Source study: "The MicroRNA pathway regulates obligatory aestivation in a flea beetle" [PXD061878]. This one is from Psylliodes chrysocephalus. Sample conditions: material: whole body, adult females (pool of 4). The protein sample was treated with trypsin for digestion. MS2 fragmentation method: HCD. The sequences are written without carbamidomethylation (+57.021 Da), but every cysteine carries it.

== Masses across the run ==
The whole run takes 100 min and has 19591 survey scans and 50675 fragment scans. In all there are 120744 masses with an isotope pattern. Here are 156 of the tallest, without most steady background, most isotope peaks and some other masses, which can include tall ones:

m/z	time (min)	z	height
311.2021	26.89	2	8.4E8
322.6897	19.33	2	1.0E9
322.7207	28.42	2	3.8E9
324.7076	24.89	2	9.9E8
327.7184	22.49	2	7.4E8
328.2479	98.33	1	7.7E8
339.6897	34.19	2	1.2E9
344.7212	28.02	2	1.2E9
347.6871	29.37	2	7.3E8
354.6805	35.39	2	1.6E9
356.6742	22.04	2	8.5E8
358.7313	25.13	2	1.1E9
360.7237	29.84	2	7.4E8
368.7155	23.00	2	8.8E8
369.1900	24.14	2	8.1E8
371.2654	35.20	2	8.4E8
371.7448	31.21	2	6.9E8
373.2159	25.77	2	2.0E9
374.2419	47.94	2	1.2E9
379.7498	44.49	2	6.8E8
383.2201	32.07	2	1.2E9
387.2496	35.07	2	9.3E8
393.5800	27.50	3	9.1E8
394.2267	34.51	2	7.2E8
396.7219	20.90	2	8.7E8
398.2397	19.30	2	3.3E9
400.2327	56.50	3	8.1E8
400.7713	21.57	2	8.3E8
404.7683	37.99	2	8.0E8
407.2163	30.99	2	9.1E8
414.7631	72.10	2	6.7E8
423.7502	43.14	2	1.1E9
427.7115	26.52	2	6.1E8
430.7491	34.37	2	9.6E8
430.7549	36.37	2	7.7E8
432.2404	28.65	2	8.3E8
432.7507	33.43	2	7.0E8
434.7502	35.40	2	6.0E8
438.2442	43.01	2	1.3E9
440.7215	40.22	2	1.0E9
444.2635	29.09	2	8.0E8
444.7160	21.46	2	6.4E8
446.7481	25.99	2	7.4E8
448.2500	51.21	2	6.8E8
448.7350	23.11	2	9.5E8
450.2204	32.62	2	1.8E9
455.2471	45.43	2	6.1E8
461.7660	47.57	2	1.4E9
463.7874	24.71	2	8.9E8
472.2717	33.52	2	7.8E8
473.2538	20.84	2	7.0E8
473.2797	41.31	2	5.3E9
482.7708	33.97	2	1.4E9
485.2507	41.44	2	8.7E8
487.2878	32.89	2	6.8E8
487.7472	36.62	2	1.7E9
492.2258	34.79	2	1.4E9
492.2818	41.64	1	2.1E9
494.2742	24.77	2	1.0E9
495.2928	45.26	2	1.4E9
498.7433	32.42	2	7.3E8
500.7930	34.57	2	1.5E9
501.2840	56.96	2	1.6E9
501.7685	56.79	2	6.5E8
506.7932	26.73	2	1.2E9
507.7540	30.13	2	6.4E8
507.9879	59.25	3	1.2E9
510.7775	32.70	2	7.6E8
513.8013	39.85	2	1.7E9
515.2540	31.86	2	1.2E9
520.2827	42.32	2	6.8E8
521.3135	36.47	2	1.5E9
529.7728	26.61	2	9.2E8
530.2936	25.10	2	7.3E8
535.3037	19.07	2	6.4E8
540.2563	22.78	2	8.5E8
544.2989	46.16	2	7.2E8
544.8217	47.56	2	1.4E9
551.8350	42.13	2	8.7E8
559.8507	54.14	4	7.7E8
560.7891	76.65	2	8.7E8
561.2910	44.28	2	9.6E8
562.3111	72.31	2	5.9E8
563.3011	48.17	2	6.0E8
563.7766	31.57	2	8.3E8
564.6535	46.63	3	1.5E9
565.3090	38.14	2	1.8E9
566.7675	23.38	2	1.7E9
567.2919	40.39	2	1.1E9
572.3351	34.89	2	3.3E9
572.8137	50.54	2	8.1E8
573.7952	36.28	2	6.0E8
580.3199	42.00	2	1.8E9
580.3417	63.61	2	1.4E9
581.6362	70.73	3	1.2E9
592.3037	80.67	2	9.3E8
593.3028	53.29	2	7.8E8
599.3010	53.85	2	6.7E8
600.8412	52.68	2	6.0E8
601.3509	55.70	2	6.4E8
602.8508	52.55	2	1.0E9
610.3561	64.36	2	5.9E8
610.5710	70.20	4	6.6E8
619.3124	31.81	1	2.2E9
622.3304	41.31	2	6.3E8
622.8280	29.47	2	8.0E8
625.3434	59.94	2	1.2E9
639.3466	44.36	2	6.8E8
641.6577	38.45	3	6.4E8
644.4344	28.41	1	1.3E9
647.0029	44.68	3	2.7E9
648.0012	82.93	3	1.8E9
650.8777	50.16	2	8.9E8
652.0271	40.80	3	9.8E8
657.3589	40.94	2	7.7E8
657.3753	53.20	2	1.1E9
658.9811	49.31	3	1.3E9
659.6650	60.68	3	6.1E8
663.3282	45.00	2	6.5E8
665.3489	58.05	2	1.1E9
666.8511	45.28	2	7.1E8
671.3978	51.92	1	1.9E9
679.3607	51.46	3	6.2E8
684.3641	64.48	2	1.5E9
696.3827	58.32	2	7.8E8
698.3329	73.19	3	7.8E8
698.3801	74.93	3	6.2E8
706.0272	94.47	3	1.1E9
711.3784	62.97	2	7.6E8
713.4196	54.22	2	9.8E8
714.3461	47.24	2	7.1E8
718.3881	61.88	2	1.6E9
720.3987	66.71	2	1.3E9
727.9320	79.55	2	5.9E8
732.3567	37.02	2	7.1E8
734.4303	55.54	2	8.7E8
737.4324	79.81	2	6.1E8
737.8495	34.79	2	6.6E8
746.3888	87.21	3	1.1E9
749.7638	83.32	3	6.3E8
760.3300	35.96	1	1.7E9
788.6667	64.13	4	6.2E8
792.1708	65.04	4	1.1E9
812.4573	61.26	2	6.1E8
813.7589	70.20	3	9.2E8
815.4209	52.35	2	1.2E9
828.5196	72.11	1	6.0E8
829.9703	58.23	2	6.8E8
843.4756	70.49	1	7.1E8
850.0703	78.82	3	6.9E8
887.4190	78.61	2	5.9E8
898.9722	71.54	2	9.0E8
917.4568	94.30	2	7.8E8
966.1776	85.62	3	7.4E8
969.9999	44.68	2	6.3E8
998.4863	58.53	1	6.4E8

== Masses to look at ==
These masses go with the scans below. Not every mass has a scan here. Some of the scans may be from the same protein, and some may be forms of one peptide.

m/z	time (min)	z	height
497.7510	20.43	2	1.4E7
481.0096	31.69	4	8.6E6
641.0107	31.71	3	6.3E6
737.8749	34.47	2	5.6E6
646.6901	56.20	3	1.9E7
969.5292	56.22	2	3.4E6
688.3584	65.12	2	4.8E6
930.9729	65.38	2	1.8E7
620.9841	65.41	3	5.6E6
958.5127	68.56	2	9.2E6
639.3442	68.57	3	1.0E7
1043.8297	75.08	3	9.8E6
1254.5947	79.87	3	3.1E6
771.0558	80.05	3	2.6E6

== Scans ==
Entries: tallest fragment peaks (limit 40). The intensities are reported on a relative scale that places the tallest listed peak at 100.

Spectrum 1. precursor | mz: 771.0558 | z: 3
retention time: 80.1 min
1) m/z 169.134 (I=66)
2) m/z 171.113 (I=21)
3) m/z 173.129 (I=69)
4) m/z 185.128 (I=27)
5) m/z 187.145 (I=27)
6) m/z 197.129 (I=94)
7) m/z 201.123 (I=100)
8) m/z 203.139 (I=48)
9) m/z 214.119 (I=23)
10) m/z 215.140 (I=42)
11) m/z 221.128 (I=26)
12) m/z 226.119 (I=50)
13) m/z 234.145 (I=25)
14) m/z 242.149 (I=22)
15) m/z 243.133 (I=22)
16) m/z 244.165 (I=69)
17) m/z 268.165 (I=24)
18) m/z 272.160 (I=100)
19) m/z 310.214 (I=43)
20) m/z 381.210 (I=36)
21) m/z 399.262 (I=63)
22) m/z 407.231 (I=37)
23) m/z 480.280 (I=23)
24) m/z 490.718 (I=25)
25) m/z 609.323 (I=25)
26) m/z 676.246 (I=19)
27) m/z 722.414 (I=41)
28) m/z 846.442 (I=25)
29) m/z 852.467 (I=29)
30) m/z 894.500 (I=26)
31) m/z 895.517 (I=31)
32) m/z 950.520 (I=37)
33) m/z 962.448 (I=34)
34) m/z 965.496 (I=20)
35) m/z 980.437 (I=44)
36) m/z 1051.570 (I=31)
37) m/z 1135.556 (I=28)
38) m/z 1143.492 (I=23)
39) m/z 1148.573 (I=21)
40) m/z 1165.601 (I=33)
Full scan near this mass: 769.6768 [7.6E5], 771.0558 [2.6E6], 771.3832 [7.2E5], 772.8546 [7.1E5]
Putative IDs:
* SLAVNGSTDAEVNTDILEVFSK selected as M+2 [0.75]
* SLAVN(+0.98)GSTDAEVNTDILEVFSK selected as M+1 [0.15]
A deamidated peptide is hard to tell from a heavier isotope of the unmodified one.
Identified fragments (first sequence): a2 = 173.129, b2 = 201.123, y2 = 234.145, a3 = 244.165, b3 = 272.160, y3 = 381.210, y4 = 480.280, y5 = 609.323, y6 = 722.414, y8 = 950.520, y9 = 1051.570, y10-NH3 = 1148.573, y10 = 1165.601

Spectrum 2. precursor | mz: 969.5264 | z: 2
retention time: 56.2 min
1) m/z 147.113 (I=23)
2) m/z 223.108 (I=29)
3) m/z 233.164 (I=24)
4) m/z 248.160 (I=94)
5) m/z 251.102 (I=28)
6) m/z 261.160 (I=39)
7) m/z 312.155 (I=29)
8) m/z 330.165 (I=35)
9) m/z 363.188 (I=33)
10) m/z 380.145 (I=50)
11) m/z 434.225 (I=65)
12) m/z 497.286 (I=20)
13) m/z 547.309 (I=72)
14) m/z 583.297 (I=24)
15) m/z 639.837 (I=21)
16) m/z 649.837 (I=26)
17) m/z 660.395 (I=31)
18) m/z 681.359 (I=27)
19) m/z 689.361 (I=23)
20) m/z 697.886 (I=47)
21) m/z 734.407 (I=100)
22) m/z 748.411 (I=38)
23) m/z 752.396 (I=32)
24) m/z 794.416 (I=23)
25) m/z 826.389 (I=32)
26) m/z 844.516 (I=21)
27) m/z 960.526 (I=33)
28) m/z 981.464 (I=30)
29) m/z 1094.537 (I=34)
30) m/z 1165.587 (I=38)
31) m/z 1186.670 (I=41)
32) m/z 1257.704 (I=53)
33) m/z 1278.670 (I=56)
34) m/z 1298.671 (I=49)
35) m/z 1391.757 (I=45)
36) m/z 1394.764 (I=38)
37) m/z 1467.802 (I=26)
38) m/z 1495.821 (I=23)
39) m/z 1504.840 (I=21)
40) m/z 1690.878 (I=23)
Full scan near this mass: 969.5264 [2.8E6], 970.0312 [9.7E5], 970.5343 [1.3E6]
Putative IDs:
* ISEITHANDIALIIADTK [0.99]
Identified fragments: y1 = 147.113, y2 = 248.160, b3-H2O = 312.155, b3 = 330.165, y3 = 363.188, y4 = 434.225, y5 = 547.309, b11^2 = 583.297, b12^2 = 639.837, y6 = 660.395, b6 = 681.359, y13^2 = 697.886, y14^2 = 748.411, b7 = 752.396, y8 = 844.516, p-H2O^2 = 960.526, b9 = 981.464, b11 = 1165.587, y11 = 1186.670, y12 = 1257.704, b12 = 1278.670, b13 = 1391.757, y13 = 1394.764, y14 = 1495.821, b14 = 1504.840

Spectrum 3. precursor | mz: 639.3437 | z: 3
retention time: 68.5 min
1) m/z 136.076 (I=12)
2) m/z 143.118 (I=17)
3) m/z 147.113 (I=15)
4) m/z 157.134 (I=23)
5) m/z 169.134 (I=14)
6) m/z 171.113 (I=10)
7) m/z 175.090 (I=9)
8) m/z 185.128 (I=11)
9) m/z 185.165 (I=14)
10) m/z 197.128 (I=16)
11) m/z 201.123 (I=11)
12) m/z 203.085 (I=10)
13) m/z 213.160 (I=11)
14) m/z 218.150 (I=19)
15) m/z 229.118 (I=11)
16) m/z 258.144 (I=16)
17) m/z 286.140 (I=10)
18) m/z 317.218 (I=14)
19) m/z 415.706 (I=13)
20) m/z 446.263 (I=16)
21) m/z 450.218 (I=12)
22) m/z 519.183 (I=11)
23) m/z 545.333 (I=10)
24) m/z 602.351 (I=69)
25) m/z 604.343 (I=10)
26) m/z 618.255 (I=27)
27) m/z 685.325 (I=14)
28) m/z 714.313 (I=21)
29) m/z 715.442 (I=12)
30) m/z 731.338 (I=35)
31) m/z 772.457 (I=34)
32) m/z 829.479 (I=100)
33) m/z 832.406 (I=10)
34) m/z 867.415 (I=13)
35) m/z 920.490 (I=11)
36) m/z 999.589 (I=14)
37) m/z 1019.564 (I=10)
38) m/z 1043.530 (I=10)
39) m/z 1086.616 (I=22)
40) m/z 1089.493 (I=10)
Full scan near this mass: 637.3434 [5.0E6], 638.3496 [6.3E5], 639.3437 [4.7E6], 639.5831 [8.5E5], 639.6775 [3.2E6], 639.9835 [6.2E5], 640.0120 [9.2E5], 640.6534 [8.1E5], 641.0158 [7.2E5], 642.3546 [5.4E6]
Putative IDs:
* MANSDVLVSGLGGLGVEVAK [0.99]
Identified fragments: int GL-CO = 143.118, y1 = 147.113, int GL = 171.113, a2 = 175.090, int VL-CO = 185.165, y2-NH3 = 201.123, b2 = 203.085, int VL = 213.160, y2 = 218.150, int VE = 229.118, int SGL = 258.144, int GVE = 286.140, y3 = 317.218, y4 = 446.263, b5 = 519.183, y5 = 545.333, y6 = 602.351, b6 = 618.255, b7-NH3 = 714.313, y7 = 715.442, b7 = 731.338, y8 = 772.457, y9 = 829.479, y11 = 999.589, y12 = 1086.616

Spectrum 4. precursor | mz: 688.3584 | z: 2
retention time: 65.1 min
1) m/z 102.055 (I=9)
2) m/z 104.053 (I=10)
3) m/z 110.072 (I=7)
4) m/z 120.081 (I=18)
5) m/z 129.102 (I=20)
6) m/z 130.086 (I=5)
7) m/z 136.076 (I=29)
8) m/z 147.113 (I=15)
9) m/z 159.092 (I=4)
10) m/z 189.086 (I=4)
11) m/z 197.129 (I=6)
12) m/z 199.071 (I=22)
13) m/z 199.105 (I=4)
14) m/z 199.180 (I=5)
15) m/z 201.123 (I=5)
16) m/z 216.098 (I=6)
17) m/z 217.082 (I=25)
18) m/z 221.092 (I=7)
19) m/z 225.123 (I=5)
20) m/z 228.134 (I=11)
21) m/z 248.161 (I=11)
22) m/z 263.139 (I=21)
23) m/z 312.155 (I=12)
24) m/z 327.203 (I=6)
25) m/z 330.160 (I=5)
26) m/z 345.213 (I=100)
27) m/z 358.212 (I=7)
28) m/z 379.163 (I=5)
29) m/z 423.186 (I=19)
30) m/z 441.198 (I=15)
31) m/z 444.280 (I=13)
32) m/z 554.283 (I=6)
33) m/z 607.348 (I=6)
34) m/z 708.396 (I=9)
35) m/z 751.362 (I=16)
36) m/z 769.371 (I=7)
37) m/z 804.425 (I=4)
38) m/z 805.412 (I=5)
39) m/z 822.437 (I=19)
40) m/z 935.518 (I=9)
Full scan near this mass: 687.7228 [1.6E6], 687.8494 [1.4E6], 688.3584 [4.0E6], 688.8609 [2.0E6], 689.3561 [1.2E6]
Putative IDs:
* (-17.03)-QLSELNTYVPTK [0.99]
Identified fragments: imm(E) = 102.055, y1-H2O = 129.102, y1-NH3 = 130.086, imm(Y) = 136.076, y1 = 147.113, int SE-CO = 189.086, a2 = 197.129, int SE-H2O = 199.071, int LS = 201.123, int NT = 216.098, int SE = 217.082, b2 = 225.123, int LN = 228.134, y2 = 248.161, int YV = 263.139, b3 = 312.155, y3-H2O = 327.203, y3 = 345.213, int NTY = 379.163, b4-H2O = 423.186, b4 = 441.198, y4 = 444.280, b5 = 554.283, y5 = 607.348, y6 = 708.396, b7-H2O = 751.362, b7 = 769.371, y7-H2O = 804.425, y7-NH3 = 805.412, y7 = 822.437, y8 = 935.518

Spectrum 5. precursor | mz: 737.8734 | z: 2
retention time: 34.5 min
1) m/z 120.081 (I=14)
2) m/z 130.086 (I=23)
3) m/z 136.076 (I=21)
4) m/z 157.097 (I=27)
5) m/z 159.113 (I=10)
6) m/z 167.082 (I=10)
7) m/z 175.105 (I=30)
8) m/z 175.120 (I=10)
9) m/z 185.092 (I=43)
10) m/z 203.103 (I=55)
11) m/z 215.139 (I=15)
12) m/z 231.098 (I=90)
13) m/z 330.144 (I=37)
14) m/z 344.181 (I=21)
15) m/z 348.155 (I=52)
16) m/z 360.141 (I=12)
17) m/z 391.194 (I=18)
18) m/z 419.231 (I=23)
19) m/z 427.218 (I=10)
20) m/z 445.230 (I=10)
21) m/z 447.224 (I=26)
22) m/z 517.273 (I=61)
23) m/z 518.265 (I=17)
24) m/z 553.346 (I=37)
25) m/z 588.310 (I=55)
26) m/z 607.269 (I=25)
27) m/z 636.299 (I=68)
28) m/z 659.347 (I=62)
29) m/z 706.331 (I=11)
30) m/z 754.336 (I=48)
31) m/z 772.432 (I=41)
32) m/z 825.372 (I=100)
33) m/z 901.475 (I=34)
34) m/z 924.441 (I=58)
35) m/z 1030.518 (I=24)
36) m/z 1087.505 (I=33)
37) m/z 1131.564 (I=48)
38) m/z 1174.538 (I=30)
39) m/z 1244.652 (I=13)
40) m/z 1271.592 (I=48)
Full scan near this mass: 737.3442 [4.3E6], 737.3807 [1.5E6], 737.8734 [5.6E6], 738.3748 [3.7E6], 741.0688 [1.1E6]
Putative IDs:
* TEITEELAAPTGSR [0.99]
Identified fragments: y1 = 175.120, a2 = 203.103, b2 = 231.098, b3 = 344.181, int TEE = 360.141, b4-H2O = 427.218, b4 = 445.230, y5 = 517.273, y6 = 588.310, y7 = 659.347, y8 = 772.432, y9 = 901.475, y10 = 1030.518, y11 = 1131.564, y12 = 1244.652

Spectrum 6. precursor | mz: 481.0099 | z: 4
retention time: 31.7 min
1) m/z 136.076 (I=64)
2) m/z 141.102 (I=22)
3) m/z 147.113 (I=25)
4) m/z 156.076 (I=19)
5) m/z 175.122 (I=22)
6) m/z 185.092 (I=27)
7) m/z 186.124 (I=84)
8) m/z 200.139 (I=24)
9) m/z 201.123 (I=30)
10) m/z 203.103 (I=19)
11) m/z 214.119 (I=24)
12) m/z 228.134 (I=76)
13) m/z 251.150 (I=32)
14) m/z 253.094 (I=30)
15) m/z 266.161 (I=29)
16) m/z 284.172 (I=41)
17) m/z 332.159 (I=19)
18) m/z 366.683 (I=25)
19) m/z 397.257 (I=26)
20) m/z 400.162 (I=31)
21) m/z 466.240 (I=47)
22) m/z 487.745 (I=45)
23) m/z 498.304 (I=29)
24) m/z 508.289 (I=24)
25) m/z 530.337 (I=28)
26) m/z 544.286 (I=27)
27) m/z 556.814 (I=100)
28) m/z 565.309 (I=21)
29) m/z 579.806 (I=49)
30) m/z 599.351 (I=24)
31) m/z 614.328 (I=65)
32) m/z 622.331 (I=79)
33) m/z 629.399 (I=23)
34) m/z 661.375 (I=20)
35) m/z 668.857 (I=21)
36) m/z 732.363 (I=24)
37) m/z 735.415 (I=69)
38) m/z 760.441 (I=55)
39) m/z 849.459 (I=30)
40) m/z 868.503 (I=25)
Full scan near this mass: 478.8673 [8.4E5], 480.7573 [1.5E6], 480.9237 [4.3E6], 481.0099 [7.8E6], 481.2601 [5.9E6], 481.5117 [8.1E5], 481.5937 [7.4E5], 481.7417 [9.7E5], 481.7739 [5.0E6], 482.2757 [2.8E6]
Putative IDs:
* FDHPVQLHLAYTTLHK selected as M+1 [0.99]
Identified fragments: imm(Y) = 136.076, y1 = 147.113, y2-H2O = 266.161, y2 = 284.172, y3 = 397.257, b3 = 400.162, b8^2 = 487.745, y4 = 498.304, b9^2 = 544.286, b10^2 = 579.806, y5 = 599.351

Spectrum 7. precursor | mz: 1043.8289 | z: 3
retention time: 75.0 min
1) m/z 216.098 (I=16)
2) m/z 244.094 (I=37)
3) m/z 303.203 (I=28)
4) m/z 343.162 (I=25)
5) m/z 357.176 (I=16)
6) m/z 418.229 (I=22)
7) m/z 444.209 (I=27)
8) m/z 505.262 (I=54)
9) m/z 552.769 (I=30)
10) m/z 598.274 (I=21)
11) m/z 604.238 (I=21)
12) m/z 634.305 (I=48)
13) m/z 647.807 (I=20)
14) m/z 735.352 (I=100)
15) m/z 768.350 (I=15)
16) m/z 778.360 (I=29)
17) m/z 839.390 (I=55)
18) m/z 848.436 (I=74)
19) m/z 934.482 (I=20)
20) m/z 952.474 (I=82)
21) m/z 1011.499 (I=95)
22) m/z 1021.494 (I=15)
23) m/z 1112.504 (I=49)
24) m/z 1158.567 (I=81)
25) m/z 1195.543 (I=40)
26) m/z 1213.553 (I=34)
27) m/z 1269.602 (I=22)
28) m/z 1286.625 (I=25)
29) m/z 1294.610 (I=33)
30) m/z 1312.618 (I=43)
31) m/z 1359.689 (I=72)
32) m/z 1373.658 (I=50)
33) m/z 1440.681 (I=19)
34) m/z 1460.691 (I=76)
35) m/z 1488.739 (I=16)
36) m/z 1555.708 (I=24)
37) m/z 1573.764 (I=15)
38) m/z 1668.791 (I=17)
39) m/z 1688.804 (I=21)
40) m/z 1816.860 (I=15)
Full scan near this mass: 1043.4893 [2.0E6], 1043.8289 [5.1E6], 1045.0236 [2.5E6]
Putative IDs:
* SVTLHDDALCTVQDLSSQFYLTESDVGK selected as M+1 [0.99]
Identified fragments: int SQ = 216.098, int QD = 244.094, y3 = 303.203, int VQD = 343.162, int QDL = 357.176, y4 = 418.229, int TVQD = 444.209, y5 = 505.262, b11-H2O^2 = 598.274, y6 = 634.305, b12-H2O^2 = 647.807, y7 = 735.352, b7 = 768.350, b14^2 = 778.360, b8 = 839.390, y8 = 848.436, b9 = 952.474, y9 = 1011.499, b10 = 1112.504, y10 = 1158.567, b11-H2O = 1195.543, b11 = 1213.553, y11-NH3 = 1269.602, y11 = 1286.625, b12-H2O = 1294.610, b12 = 1312.618, y12 = 1373.658, b13 = 1440.681, y13 = 1460.691, b14 = 1555.708, y14 = 1573.764, b15 = 1668.791, y15 = 1688.804, y16 = 1816.860

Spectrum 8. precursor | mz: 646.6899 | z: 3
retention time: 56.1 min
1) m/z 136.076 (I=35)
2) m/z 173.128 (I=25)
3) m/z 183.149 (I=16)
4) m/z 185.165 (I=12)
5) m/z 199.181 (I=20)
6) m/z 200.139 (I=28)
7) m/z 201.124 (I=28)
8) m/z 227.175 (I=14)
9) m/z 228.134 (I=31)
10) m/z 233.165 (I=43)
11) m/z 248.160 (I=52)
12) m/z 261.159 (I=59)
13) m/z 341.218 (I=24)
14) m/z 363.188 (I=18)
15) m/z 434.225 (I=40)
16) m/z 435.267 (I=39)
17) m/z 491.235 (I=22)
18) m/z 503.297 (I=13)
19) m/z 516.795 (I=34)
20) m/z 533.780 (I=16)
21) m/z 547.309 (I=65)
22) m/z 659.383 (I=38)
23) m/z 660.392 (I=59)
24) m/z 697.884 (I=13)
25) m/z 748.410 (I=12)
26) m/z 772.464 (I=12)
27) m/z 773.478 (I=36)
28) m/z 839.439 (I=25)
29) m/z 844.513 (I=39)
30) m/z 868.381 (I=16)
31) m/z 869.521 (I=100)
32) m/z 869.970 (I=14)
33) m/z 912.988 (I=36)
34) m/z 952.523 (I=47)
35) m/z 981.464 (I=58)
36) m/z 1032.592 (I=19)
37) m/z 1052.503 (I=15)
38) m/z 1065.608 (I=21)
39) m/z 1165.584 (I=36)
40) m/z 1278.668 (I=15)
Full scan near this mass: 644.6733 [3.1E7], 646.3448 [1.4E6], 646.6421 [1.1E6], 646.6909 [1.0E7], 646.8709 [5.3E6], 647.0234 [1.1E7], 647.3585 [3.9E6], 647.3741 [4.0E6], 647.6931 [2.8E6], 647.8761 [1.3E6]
The same neutral mass as scan 2, in a different charge state and at about the same time. The peaks in common include scan 2's y2, y3, y4, y5, y6, y8, y13^2 and y14^2.
Putative IDs:
* ISEITHANDIALIIADTK [0.99]
Identified fragments: a2 = 173.128, int LI-CO = 199.181, b2 = 201.124, int LI = 227.175, y2 = 248.160, y3 = 363.188, y4 = 434.225, b9^2 = 491.235, y5 = 547.309, y6 = 660.392, y13^2 = 697.884, y14^2 = 748.410, y7 = 773.478, y8 = 844.513, y17^2 = 912.988, b9 = 981.464, b11 = 1165.584, b12 = 1278.668
Further peaks fit a co-eluting peptide: FLYPIGVSAVAR (2+, m/z 646.87): b2 = 261.159, y5 = 503.297, y7 = 659.383, y8 = 772.464, y9 = 869.521

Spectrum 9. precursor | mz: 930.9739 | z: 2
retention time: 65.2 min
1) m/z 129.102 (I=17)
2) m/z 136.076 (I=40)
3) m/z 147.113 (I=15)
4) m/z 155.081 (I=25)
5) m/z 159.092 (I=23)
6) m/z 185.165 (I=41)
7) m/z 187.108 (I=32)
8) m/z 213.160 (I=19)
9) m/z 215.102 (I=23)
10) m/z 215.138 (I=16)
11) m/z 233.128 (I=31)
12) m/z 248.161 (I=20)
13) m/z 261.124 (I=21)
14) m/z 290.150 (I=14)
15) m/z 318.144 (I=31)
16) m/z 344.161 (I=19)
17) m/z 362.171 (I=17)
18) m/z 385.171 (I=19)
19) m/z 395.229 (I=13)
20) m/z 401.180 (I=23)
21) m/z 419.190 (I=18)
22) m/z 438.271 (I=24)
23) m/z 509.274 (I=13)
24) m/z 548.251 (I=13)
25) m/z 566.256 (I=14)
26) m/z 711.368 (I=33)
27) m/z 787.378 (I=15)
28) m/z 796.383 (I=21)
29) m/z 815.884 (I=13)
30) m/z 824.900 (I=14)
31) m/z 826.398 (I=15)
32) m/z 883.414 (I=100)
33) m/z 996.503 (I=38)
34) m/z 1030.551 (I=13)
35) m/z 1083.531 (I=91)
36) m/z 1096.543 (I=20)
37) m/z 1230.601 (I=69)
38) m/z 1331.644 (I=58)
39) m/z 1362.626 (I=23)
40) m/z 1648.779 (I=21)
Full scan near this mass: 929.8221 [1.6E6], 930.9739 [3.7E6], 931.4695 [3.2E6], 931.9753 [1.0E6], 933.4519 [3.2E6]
Putative IDs:
* VLGPYTFSIGDTTNFTK [0.99]
Identified fragments: y1-H2O = 129.102, imm(Y) = 136.076, y1 = 147.113, int GP = 155.081, a2 = 185.165, b2 = 213.160, int PY-CO = 233.128, y2 = 248.161, int PY = 261.124, int GPY = 318.144, int PYT-H2O = 344.161, int PYT = 362.171, y3 = 395.229, int GPYT = 419.190, y4 = 509.274, y6 = 711.368, y14-H2O^2 = 787.378, y14^2 = 796.383, y15-H2O^2 = 815.884, y15^2 = 824.900, y7 = 826.398, y8 = 883.414, y9 = 996.503, y10 = 1083.531, y11 = 1230.601, y12 = 1331.644, y15 = 1648.779

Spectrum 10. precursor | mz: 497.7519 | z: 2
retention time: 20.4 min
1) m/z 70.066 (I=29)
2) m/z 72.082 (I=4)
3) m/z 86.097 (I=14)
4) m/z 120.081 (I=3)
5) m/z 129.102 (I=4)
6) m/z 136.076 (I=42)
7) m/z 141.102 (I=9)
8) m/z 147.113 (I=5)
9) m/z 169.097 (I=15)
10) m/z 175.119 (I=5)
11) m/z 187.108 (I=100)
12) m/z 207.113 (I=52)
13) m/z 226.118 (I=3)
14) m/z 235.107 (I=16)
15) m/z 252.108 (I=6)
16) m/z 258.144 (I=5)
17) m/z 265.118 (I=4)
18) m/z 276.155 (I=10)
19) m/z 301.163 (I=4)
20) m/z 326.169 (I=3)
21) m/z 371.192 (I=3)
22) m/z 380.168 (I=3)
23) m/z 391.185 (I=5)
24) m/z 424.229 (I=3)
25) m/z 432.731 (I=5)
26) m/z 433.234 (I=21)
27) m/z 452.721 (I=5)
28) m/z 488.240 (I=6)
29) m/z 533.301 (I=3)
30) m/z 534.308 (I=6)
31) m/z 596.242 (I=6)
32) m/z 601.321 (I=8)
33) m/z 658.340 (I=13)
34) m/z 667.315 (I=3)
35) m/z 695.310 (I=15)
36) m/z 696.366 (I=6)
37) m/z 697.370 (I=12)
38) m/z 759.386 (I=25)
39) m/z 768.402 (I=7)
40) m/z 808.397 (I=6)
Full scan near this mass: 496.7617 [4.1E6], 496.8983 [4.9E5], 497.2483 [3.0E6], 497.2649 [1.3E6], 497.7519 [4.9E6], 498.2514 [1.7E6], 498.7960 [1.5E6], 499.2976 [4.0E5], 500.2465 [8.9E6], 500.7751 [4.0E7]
Putative IDs:
* AYTGPLDEK selected as M+1 [0.99]
Identified fragments: imm(P) = 70.066, imm(L/I) = 86.097, y1-H2O = 129.102, imm(Y) = 136.076, y1 = 147.113, a2 = 207.113, b2 = 235.107, y2-H2O = 258.144, int YT = 265.118, y2 = 276.155, y5^2 = 301.163, int PLD = 326.169, y7-H2O^2 = 371.192, y3 = 391.185, y8-H2O^2 = 452.721, p-H2O^2 = 488.240, y5 = 601.321, y6 = 658.340, y7 = 759.386

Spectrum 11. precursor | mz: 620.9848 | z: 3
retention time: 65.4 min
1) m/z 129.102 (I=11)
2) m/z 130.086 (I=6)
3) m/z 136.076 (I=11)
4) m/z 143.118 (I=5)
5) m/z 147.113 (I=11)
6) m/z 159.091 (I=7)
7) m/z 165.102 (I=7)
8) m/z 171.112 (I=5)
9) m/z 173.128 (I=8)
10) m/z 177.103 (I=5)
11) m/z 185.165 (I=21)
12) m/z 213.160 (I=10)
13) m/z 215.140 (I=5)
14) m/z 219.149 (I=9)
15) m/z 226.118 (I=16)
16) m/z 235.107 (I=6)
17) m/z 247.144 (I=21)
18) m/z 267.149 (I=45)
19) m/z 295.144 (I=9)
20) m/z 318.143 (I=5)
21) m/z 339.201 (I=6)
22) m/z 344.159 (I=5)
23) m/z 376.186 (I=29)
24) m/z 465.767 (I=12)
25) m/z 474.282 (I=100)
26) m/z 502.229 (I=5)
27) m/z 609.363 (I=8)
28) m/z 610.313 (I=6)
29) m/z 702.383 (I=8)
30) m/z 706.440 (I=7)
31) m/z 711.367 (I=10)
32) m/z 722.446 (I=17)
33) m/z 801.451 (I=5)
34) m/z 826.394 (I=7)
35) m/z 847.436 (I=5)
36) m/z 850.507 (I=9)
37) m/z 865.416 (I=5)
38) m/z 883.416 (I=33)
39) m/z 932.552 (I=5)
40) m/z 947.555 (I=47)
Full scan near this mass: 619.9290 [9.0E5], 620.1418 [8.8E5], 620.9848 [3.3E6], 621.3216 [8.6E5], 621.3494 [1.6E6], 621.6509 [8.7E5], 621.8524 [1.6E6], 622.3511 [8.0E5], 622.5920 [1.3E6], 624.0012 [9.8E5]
Same neutral mass as scan 9, at another charge and at about the same time. Shared peaks include scan 9's b2, y1, y6, y7 and y8.
Putative IDs:
* VLGPYTFSIGDTTNFTK [0.90]
Identified fragments: y1-H2O = 129.102, y1-NH3 = 130.086, imm(Y) = 136.076, y1 = 147.113, a2 = 185.165, b2 = 213.160, int GPY = 318.143, y6 = 711.367, y7 = 826.394, b8-H2O = 847.436, y8 = 883.416

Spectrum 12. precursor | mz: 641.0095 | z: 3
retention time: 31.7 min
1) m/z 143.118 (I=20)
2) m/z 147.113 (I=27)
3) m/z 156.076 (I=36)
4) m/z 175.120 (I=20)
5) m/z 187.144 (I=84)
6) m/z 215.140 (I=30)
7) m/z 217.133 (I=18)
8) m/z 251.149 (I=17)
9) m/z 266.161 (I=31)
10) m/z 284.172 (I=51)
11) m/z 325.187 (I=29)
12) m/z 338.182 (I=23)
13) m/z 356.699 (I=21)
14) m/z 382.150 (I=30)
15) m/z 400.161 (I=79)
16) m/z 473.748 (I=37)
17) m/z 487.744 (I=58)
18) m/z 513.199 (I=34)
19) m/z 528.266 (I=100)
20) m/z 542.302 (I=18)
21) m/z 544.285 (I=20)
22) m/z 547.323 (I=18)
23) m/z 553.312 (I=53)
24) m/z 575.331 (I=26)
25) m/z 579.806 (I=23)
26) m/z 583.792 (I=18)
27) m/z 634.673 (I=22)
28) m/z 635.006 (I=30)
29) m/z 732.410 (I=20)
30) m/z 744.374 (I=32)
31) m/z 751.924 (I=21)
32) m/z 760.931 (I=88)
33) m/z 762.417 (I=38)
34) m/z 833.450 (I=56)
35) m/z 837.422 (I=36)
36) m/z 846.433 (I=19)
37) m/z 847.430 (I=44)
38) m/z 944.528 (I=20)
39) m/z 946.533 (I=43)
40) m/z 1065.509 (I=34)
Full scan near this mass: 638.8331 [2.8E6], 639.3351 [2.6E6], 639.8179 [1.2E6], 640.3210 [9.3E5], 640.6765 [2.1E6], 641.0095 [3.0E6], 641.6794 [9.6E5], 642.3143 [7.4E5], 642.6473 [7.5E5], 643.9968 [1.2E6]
Putative IDs:
* FDHPVQLHLAYTTLHK selected as M+1 [0.90]
Identified fragments: y1 = 147.113, int TL-CO = 187.144, int TL = 215.140, int LH = 251.149, y2-H2O = 266.161, y2 = 284.172, int PVQ = 325.187, b3-H2O = 382.150, b3 = 400.161, b8^2 = 487.744, y9^2 = 542.302, b9^2 = 544.285, y14^3 = 553.312, int PVQLH = 575.331, b10^2 = 579.806, p-H2O^3 = 634.673, p-NH3^3 = 635.006, y13-H2O^2 = 751.924, y13^2 = 760.931, y6 = 762.417, y7 = 833.450, b7 = 837.422, y8 = 946.533

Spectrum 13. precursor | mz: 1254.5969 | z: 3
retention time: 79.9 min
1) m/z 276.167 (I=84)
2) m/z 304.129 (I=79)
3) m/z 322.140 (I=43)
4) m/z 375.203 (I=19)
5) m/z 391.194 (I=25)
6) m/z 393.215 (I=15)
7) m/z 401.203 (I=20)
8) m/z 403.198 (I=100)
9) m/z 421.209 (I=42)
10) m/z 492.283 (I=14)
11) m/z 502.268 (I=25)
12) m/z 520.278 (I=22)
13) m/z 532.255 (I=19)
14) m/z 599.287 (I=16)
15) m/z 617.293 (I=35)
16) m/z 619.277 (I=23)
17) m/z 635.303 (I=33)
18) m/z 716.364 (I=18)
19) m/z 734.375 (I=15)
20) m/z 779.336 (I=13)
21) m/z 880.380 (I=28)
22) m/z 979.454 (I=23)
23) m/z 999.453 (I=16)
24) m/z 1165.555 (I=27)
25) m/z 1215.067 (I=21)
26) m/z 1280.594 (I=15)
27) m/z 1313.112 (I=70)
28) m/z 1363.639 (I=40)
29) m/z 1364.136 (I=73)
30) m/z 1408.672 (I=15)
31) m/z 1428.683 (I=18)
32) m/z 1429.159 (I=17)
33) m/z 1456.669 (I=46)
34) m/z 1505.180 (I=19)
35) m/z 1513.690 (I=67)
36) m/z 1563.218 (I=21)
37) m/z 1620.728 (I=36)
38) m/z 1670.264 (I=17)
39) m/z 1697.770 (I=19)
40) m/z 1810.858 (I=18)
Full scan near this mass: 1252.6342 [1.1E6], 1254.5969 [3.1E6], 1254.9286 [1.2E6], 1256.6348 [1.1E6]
Putative IDs:
* SFSVVDVNGETPVSTMIADISSDKDSVVTCIDDTR selected as M+2 [0.99]
Identified fragments: y2 = 276.167, b3-H2O = 304.129, b3 = 322.140, y3 = 391.194, a4 = 393.215, int SVVD = 401.203, b4-H2O = 403.198, b4 = 421.209, a5 = 492.283, b5-H2O = 502.268, b5 = 520.278, b6-H2O = 617.293, b6 = 635.303, b7-H2O = 716.364, b7 = 734.375, y6 = 779.336, y7 = 880.380, y8 = 979.454, y10 = 1165.555, y22^2 = 1215.067, y11 = 1280.594, y24^2 = 1313.112, y25^2 = 1363.639, y25^2 M+1 = 1364.136, y12 = 1408.672, y27^2 = 1456.669, y28-NH3^2 = 1505.180, y28^2 = 1513.690, y29^2 = 1563.218, y30^2 = 1620.728, y31^2 = 1670.264, y15 = 1697.770, y16 = 1810.858

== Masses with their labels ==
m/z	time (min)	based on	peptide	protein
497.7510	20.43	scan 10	AYTGPLDEK selected as M+1	E1 ubiquitin-activating enzyme (A0A9P0CED6)
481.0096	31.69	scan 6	FDHPVQLHLAYTTLHK selected as M+1	E1 ubiquitin-activating enzyme (A0A9P0CED6)
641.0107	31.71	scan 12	FDHPVQLHLAYTTLHK selected as M+1	E1 ubiquitin-activating enzyme (A0A9P0CED6)
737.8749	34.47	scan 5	TEITEELAAPTGSR	E1 ubiquitin-activating enzyme (A0A9P0CED6)
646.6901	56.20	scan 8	ISEITHANDIALIIADTK	E1 ubiquitin-activating enzyme (A0A9P0CED6)
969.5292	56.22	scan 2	ISEITHANDIALIIADTK	E1 ubiquitin-activating enzyme (A0A9P0CED6)
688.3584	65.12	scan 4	(-17.03)-QLSELNTYVPTK	E1 ubiquitin-activating enzyme (A0A9P0CED6)
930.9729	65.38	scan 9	VLGPYTFSIGDTTNFTK	E1 ubiquitin-activating enzyme (A0A9P0CED6)
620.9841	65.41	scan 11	VLGPYTFSIGDTTNFTK	E1 ubiquitin-activating enzyme (A0A9P0CED6)
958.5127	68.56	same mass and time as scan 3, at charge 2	MANSDVLVSGLGGLGVEVAK	E1 ubiquitin-activating enzyme (A0A9P0CED6)
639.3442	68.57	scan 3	MANSDVLVSGLGGLGVEVAK	E1 ubiquitin-activating enzyme (A0A9P0CED6)
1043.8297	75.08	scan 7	SVTLHDDALCTVQDLSSQFYLTESDVGK selected as M+1	E1 ubiquitin-activating enzyme (A0A9P0CED6)
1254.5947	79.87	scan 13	SFSVVDVNGETPVSTMIADISSDKDSVVTCIDDTR selected as M+2	E1 ubiquitin-activating enzyme (A0A9P0CED6)
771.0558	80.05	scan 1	SLAVNGSTDAEVNTDILEVFSK selected as M+2 (uncertain)	E1 ubiquitin-activating enzyme (A0A9P0CED6)

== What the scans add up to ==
- Scans 1, 2, 3, 4, 5, 6, 7, 8, 9, 10, 11, 12 and 13: 10 peptides of E1 ubiquitin-activating enzyme (PSYICH_LOCUS677, A0A9P0CED6). These scans cover residues 63-82, 91-118, 127-147, 168-185, 198-232, 262-278, 316-331, 357-378 and 427-440 of its 1041 residues.